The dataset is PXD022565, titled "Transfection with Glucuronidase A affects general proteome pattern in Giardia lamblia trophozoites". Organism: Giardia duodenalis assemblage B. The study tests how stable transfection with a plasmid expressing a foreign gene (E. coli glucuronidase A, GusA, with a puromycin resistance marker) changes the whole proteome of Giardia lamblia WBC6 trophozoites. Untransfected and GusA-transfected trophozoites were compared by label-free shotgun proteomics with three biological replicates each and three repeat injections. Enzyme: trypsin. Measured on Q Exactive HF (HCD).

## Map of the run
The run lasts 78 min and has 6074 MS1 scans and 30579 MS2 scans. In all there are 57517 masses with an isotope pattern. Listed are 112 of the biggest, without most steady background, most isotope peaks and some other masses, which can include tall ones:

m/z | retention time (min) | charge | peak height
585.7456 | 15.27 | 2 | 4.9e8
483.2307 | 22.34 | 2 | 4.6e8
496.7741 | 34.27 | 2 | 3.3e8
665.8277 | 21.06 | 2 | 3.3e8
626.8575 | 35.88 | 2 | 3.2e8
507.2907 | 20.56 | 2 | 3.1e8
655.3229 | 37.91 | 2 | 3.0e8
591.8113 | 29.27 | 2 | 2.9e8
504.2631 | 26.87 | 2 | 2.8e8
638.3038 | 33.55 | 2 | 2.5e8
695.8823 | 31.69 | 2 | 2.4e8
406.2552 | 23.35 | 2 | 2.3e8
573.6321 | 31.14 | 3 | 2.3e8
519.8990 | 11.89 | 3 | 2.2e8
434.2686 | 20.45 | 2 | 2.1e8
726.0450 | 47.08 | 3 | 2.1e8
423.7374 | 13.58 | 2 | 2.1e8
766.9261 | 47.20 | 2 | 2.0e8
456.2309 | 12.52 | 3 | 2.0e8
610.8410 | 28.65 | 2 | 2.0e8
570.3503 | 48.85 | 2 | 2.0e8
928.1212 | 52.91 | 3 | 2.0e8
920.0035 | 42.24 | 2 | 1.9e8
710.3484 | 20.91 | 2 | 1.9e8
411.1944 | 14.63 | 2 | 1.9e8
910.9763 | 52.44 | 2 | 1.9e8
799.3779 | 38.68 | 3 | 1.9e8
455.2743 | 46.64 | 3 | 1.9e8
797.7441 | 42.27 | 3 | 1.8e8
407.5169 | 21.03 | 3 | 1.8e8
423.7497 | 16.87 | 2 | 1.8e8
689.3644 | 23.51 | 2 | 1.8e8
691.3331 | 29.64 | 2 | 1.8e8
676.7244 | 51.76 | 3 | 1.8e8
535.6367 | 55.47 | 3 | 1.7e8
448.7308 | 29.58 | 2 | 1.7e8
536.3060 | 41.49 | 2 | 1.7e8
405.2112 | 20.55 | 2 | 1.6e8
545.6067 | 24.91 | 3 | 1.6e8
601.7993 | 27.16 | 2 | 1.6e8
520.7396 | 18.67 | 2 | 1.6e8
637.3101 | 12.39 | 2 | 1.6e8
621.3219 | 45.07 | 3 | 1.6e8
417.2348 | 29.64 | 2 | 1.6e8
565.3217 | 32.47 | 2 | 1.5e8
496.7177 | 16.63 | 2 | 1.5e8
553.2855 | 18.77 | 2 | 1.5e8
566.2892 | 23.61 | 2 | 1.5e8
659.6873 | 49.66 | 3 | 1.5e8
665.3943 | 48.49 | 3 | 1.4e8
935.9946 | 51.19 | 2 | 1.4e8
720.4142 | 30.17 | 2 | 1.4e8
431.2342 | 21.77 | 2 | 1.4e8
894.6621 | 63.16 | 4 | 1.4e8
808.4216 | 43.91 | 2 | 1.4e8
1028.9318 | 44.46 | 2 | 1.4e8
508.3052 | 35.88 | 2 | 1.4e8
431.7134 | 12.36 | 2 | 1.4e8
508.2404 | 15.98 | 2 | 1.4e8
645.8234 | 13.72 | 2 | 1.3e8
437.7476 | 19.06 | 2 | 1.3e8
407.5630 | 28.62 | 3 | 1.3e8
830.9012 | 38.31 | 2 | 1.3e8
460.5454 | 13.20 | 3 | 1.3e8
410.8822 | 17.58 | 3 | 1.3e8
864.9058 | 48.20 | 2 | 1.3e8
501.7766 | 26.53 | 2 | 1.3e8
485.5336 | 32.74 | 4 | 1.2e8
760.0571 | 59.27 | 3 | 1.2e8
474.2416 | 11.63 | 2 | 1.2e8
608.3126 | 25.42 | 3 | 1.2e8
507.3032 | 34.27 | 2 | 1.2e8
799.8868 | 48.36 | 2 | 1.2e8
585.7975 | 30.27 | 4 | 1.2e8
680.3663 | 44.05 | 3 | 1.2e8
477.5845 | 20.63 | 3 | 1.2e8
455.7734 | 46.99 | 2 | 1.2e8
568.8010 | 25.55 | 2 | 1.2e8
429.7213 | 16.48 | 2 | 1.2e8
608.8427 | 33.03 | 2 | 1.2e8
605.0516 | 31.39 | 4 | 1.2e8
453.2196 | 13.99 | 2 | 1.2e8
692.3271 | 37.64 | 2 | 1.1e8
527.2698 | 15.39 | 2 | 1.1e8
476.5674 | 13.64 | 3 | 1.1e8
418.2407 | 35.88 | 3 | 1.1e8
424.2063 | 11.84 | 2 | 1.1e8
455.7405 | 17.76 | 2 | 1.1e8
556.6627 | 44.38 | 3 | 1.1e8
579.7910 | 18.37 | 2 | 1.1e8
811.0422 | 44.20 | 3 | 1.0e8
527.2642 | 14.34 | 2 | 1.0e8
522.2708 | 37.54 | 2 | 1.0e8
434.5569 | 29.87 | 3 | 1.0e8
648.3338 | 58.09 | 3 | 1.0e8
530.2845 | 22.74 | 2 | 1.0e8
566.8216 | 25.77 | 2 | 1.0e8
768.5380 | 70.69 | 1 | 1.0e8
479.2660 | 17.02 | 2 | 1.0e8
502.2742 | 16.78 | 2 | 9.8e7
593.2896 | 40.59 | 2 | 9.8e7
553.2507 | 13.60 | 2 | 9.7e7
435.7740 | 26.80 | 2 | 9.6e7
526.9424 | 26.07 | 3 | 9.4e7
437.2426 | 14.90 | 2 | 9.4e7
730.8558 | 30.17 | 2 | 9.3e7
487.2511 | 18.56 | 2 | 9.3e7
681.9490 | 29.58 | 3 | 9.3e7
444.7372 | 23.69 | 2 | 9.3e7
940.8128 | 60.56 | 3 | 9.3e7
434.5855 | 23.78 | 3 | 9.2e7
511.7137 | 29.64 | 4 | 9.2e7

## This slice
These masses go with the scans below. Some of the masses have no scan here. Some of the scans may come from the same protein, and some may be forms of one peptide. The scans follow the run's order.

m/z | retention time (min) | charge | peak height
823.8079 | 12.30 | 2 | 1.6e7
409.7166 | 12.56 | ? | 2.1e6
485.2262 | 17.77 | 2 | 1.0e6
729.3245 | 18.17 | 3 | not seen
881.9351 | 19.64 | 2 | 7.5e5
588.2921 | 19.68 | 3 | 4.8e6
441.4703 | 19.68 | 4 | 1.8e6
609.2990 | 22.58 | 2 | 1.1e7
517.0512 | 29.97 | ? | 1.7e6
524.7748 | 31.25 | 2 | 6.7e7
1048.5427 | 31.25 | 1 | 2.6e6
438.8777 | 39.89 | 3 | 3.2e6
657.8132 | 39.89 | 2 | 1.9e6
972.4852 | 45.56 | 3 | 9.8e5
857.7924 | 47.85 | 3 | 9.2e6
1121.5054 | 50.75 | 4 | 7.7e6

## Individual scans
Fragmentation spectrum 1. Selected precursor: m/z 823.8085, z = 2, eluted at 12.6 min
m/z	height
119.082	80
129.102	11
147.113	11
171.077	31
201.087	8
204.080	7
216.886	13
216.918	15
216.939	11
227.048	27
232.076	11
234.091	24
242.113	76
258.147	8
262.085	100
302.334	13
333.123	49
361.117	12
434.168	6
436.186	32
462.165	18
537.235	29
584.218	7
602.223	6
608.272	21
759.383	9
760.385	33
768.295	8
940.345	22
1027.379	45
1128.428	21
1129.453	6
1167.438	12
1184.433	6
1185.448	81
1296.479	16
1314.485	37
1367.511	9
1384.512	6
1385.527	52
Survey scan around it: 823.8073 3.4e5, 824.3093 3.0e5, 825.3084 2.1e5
Peak identities: {"147.113": "y1", "436.186": "y3", "537.235": "y4", "608.272": "y5", "768.295": "y6", "940.345": "y8", "1027.379": "y9", "1128.428": "y10", "1185.448": "y11", "1314.485": "y12", "1385.527": "y13", "262.085": "b2", "333.123": "b3", "462.165": "b4", "129.102": "y1-18", "258.147": "y2-18", "1167.438": "y11-18", "584.218": "y11-18(2+)", "1296.479": "y12-18", "1367.511": "y13-18", "602.223": "b6-18", "234.091": "a2", "434.168": "a4", "201.087": "AE internal", "204.080": "C[Carbamidomethyl]A-28 internal", "232.076": "C[Carbamidomethyl]A internal", "361.117": "C[Carbamidomethyl]AE internal"}
Candidate: TC[Carbamidomethyl]AEGTSDGC[Carbamidomethyl]ATC[Carbamidomethyl]EK, probability 99%

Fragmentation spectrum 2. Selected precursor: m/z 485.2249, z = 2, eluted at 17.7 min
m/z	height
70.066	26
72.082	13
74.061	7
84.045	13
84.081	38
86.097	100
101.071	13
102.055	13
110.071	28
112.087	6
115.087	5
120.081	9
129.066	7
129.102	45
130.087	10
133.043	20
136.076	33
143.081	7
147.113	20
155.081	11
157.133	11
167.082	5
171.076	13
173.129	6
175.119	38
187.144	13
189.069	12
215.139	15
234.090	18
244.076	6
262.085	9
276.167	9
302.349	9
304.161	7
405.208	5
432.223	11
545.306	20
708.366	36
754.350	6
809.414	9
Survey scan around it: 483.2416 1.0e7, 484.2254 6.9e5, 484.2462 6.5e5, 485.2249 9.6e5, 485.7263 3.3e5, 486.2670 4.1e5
Peak identities: {"175.119": "y1", "304.161": "y2", "432.223": "y3", "545.306": "y4", "708.366": "y5", "809.414": "y6", "405.208": "y6(2+)", "262.085": "b2", "244.076": "b2-18", "133.043": "a1", "234.090": "a2", "74.061": "immonium T", "84.045": "immonium E-18", "86.097": "immonium L/I", "101.071": "immonium Q", "102.055": "immonium E", "112.087": "immonium R-17", "136.076": "immonium Y"}
Candidate: C[Carbamidomethyl]TYLQER, probability 99%

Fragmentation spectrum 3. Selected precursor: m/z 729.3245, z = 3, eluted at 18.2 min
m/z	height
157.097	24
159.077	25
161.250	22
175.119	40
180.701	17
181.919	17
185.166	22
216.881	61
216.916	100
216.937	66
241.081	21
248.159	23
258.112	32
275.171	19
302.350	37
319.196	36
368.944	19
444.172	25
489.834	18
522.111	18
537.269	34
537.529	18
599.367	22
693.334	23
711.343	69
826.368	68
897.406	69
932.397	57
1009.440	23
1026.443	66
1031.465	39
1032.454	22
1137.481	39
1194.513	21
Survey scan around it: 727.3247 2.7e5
Peak identities: -
Candidate: not identified

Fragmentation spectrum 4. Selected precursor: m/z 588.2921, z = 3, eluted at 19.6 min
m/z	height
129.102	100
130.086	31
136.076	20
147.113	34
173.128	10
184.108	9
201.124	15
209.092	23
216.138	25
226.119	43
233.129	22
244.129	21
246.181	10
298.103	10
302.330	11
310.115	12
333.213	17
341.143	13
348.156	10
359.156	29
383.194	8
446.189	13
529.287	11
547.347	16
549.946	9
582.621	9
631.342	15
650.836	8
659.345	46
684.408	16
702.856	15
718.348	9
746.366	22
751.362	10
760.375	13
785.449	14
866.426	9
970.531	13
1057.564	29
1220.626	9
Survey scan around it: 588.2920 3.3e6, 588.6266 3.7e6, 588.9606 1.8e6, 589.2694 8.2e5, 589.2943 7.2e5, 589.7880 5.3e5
Peak identities: {"147.113": "y1", "246.181": "y2", "333.213": "y3", "547.347": "y5", "684.408": "y6", "785.449": "y7", "970.531": "y9", "1057.564": "y10", "529.287": "y10(2+)", "1220.626": "y11", "659.345": "y12(2+)", "702.856": "y13(2+)", "760.375": "y14(2+)", "549.946": "y15(3+)", "244.129": "b2", "359.156": "b3", "446.189": "b4", "129.102": "y1-18", "130.086": "y1-17", "650.836": "y12-17(2+)", "751.362": "y14-18(2+)", "226.119": "b2-18", "341.143": "b3-18", "216.138": "a2", "582.621": "precursor-17(3+)", "173.128": "IS-28 internal", "201.124": "IS internal", "348.156": "SPY internal", "136.076": "immonium Y"}
Candidate: DKDSPYSGQTHTISVK, probability 99%

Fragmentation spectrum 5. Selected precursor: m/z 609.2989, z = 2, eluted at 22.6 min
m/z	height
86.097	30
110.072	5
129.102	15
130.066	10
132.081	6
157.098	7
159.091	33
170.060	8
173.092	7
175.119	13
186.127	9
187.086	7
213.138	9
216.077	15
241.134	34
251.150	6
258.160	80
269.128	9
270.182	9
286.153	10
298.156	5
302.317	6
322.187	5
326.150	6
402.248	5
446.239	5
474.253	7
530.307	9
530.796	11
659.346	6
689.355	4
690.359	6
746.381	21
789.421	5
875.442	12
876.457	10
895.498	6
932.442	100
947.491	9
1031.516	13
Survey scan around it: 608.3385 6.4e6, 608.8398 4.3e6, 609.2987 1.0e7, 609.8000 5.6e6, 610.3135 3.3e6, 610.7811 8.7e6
Peak identities: {"175.119": "y1", "402.248": "y3", "530.307": "y4", "659.346": "y5", "746.381": "y6", "932.442": "y8", "1031.516": "y9", "286.153": "b2", "258.160": "a2", "129.102": "VG-28 internal", "157.098": "VG internal", "86.097": "immonium L/I", "159.091": "immonium W"}
Candidate: WVGESEQNIR, probability 99%

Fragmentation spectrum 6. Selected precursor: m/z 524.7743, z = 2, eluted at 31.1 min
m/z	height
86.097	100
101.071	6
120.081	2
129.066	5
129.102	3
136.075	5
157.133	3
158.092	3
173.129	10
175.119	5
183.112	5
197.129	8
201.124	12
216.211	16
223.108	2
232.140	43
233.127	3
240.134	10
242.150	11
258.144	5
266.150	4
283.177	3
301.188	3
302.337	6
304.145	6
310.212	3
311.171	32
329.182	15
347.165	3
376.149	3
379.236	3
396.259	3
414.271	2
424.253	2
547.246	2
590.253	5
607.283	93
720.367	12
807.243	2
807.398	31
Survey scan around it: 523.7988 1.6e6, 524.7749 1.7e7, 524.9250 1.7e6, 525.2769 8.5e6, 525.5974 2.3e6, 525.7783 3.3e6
Peak identities: {"175.119": "y1", "232.140": "y2", "347.165": "y3", "607.283": "y5", "304.145": "y5(2+)", "720.367": "y6", "807.398": "y7", "129.066": "b2", "242.150": "b3", "329.182": "b4", "158.092": "y1-17", "590.253": "y5-17", "311.171": "b4-18", "424.253": "b5-18", "101.071": "a2", "301.188": "a4", "173.129": "IS-28 internal", "183.112": "IS-18 internal", "201.124": "IS internal", "376.149": "PYD internal", "86.097": "immonium L/I", "136.075": "immonium Y"}
Candidate: GAISLPYDGR, probability 99%

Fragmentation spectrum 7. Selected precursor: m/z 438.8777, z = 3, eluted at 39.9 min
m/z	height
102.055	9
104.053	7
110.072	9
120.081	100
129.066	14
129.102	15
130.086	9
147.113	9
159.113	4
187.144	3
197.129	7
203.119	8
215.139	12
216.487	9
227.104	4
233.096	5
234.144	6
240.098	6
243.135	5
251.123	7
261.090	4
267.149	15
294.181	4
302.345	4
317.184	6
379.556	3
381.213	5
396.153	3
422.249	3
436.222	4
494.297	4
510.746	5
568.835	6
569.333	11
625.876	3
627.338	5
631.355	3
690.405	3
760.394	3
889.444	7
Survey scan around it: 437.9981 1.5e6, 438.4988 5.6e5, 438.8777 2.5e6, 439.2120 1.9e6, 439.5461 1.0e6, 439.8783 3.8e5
Peak identities: {"147.113": "y1", "234.144": "y2", "381.213": "y3", "494.297": "y4", "631.355": "y5", "760.394": "y6", "889.444": "y7", "510.746": "y8(2+)", "129.102": "y1-18", "130.086": "y1-17", "436.222": "y7-18(2+)", "267.149": "a2", "233.096": "ME-28 internal", "261.090": "ME internal", "396.153": "EEH internal", "102.055": "immonium E", "104.053": "immonium M", "110.072": "immonium H", "120.081": "immonium F"}
Candidate: FFMEEHLFSK, probability 99%
Protein: Glucosamine-6-phosphate isomerase (QR46_1821, A0A132NVU2)

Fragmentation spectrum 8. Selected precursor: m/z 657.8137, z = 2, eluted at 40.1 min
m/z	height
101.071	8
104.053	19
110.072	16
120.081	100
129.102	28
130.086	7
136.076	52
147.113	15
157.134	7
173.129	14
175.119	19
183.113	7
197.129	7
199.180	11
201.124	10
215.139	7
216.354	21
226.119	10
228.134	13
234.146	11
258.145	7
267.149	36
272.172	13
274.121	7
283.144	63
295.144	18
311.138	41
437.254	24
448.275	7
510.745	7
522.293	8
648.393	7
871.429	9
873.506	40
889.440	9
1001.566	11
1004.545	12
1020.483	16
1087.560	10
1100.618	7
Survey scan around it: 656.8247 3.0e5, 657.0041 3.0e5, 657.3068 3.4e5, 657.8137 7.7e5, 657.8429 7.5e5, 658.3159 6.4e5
The same neutral mass as scan 7, in a different charge state and at about the same time. Shared peaks include scan 7's y1, y2, y7 and y8(2+).
Peak identities: {"147.113": "y1", "234.146": "y2", "889.440": "y7", "1020.483": "y8", "510.745": "y8(2+)", "295.144": "b2", "129.102": "y1-18", "130.086": "y1-17", "871.429": "y7-18", "267.149": "a2", "104.053": "immonium M", "110.072": "immonium H", "120.081": "immonium F"}
Candidate: FFMEEHLFSK, probability 90%
Protein: Glucosamine-6-phosphate isomerase (QR46_1821, A0A132NVU2)
Likely interfering peptide: YFMPQSITLSK [z=2] - b2 311.138, y4 448.275, y6 648.393, y8 873.506, y9 1004.545

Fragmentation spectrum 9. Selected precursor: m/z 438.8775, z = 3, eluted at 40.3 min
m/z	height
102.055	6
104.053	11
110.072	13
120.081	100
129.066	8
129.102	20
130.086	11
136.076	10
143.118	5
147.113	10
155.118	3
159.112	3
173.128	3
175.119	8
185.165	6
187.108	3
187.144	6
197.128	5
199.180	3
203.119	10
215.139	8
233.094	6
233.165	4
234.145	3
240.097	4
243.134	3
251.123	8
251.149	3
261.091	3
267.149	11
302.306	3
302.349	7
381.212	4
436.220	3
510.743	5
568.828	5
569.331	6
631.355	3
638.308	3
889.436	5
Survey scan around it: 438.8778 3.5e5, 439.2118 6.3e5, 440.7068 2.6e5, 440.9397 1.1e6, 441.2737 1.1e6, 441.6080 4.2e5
Same precursor as scan 7 and at about the same time. Recurring here: scan 7's y1, y2, y3, y5, y7 and y8(2+).
Peak identities: {"147.113": "y1", "234.145": "y2", "381.212": "y3", "631.355": "y5", "889.436": "y7", "510.743": "y8(2+)", "129.102": "y1-18", "130.086": "y1-17", "436.220": "y7-18(2+)", "267.149": "a2", "233.094": "ME-28 internal", "251.149": "HL internal", "261.091": "ME internal", "102.055": "immonium E", "104.053": "immonium M", "110.072": "immonium H", "120.081": "immonium F"}
Candidate: FFMEEHLFSK, probability 99%
Protein: Glucosamine-6-phosphate isomerase (QR46_1821, A0A132NVU2)

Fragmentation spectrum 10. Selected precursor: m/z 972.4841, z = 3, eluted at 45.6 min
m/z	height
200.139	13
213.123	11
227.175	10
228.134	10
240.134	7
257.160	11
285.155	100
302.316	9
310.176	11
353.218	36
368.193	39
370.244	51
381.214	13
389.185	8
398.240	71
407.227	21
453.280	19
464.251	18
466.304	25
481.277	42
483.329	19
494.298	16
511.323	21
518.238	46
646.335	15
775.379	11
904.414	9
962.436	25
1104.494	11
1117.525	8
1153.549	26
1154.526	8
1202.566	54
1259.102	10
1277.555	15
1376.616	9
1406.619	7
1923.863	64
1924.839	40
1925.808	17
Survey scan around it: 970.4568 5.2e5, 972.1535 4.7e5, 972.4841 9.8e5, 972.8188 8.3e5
Peak identities: -
Candidate: no reliable match

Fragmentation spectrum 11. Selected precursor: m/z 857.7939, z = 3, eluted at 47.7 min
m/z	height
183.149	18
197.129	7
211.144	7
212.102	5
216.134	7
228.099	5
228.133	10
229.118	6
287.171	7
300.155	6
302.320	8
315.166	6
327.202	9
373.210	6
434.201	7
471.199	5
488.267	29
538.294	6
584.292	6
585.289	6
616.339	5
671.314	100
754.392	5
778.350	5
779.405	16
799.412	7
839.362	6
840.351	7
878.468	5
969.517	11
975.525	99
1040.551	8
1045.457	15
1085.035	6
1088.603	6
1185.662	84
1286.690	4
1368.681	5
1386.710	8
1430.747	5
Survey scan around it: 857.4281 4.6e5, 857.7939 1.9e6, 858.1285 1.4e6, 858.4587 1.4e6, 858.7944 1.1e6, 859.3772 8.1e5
Peak identities: {"616.339": "y5", "779.405": "y6", "878.468": "y7", "975.525": "y8", "488.267": "y8(2+)", "1088.603": "y9", "1185.662": "y10", "1286.690": "y11", "1430.747": "y13", "216.134": "b2", "799.412": "b7", "969.517": "b9", "1040.551": "b10", "1386.710": "b14", "1368.681": "b14-18", "183.149": "PI-28 internal", "197.129": "PV internal", "211.144": "PI internal", "212.102": "PN internal", "471.199": "PNC[Carbamidomethyl]V internal"}
Candidate: SKPNC[Carbamidomethyl]VLGLATGSTPIPVYQELAR, probability 99%
Protein: Glucosamine-6-phosphate isomerase (QR46_1821, A0A132NVU2)

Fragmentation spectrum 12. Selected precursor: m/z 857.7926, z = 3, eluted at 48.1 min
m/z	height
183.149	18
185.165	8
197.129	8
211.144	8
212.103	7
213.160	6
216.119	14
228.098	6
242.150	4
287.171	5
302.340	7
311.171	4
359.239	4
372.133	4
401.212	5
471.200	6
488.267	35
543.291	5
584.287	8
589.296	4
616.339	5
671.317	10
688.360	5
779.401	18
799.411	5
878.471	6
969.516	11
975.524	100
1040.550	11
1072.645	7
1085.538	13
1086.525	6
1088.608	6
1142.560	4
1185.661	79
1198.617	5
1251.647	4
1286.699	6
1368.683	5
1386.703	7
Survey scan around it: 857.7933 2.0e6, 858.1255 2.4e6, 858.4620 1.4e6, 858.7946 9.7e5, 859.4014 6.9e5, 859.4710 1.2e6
The same precursor as scan 11 and at about the same time. Shared peaks include that scan's y5, y6, y7, y8, y8(2+), y9, y10 and y11.
Peak identities: {"359.239": "y3", "616.339": "y5", "779.401": "y6", "878.471": "y7", "975.524": "y8", "488.267": "y8(2+)", "1088.608": "y9", "1185.661": "y10", "1286.699": "y11", "799.411": "b7", "969.516": "b9", "1040.550": "b10", "1198.617": "b12", "1386.703": "b14", "1368.683": "b14-18", "183.149": "PI-28 internal", "185.165": "VL-28 internal", "197.129": "PV internal", "211.144": "PI internal", "212.103": "PN internal", "213.160": "VL internal", "242.150": "GLA internal", "372.133": "PNC[Carbamidomethyl] internal", "471.200": "PNC[Carbamidomethyl]V internal", "584.287": "PNC[Carbamidomethyl]VL internal"}
Candidate: SKPNC[Carbamidomethyl]VLGLATGSTPIPVYQELAR, probability 99%
Protein: Glucosamine-6-phosphate isomerase (QR46_1821, A0A132NVU2)

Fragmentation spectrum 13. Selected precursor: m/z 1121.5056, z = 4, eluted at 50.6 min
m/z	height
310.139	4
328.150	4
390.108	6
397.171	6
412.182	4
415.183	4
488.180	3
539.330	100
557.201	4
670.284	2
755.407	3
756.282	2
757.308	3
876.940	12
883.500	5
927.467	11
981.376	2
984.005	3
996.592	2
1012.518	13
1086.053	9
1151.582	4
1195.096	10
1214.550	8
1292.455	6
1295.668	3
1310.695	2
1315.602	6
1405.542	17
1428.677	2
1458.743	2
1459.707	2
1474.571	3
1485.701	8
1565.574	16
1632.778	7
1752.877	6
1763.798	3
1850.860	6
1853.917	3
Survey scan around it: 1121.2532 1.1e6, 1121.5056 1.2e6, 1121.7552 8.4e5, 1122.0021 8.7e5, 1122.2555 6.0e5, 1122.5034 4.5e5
Peak identities: {"539.330": "y5", "755.407": "y7", "883.500": "y8", "996.592": "y9", "1310.695": "y12", "1752.877": "y16", "876.940": "y16(2+)", "1853.917": "y17", "927.467": "y17(2+)", "984.005": "y18(2+)", "1012.518": "y19(2+)", "1086.053": "y20(2+)", "1151.582": "y21(2+)", "1195.096": "y22(2+)", "390.108": "b3", "1292.455": "b11", "1405.542": "b12", "1565.574": "b13", "981.376": "b17-18(2+)", "310.139": "DPP internal", "328.150": "PTE internal", "415.183": "PTES internal", "488.180": "C[Carbamidomethyl]PTE internal"}
Candidate: DNC[Carbamidomethyl]IFC[Carbamidomethyl]GHC[Carbamidomethyl]GAIC[Carbamidomethyl]PTESISMFGITPESEENAIKTDPPAVR isolated at M+2, probability 90%

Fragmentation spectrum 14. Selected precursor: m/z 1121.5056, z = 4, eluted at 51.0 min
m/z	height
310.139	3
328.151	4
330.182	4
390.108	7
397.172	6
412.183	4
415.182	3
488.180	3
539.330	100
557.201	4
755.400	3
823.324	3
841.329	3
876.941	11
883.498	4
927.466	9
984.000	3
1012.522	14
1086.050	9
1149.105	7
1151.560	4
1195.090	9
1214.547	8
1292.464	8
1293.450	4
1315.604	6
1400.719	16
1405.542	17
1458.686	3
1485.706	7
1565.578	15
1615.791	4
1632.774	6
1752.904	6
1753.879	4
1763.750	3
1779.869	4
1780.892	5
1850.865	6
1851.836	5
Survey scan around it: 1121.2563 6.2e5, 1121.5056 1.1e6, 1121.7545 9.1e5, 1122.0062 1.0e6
Peak identities: {"539.330": "y5", "755.400": "y7", "883.498": "y8", "876.941": "y16(2+)", "927.466": "y17(2+)", "984.000": "y18(2+)", "1012.522": "y19(2+)", "1086.050": "y20(2+)", "1151.560": "y21(2+)", "1195.090": "y22(2+)", "390.108": "b3", "1292.464": "b11", "1405.542": "b12", "1565.578": "b13", "310.139": "DPP internal", "328.151": "PTE internal", "415.182": "PTES internal", "488.180": "C[Carbamidomethyl]PTE internal"}
Candidate: DNC[Carbamidomethyl]IFC[Carbamidomethyl]GHC[Carbamidomethyl]GAIC[Carbamidomethyl]PTESISMFGITPESEENAIKTDPPAVR isolated at M+2, probability 90%

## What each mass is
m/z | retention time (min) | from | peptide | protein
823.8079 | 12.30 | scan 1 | TC[Carbamidomethyl]AEGTSDGC[Carbamidomethyl]ATC[Carbamidomethyl]EK | -
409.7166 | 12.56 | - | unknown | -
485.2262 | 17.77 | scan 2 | C[Carbamidomethyl]TYLQER | -
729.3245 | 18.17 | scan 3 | unknown | -
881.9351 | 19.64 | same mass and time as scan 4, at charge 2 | DKDSPYSGQTHTISVK | -
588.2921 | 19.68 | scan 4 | DKDSPYSGQTHTISVK | -
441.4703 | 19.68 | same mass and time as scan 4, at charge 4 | DKDSPYSGQTHTISVK | -
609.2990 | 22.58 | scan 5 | WVGESEQNIR | -
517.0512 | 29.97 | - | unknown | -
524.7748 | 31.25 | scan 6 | GAISLPYDGR | -
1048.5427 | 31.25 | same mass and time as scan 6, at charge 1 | GAISLPYDGR | -
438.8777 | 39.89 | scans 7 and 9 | FFMEEHLFSK | Glucosamine-6-phosphate isomerase (A0A132NVU2)
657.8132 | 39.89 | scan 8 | FFMEEHLFSK | Glucosamine-6-phosphate isomerase (A0A132NVU2)
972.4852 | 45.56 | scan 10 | unknown | -
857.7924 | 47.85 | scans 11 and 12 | SKPNC[Carbamidomethyl]VLGLATGSTPIPVYQELAR | Glucosamine-6-phosphate isomerase (A0A132NVU2)
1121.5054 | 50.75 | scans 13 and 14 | DNC[Carbamidomethyl]IFC[Carbamidomethyl]GHC[Carbamidomethyl]GAIC[Carbamidomethyl]PTESISMFGITPESEENAIKTDPPAVR isolated at M+2 | -

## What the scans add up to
- Scans 7, 8, 9, 11 and 12: 2 peptides of Glucosamine-6-phosphate isomerase (QR46_1821, A0A132NVU2). These scans cover residues 42-65 and 98-107 of its 264 residues.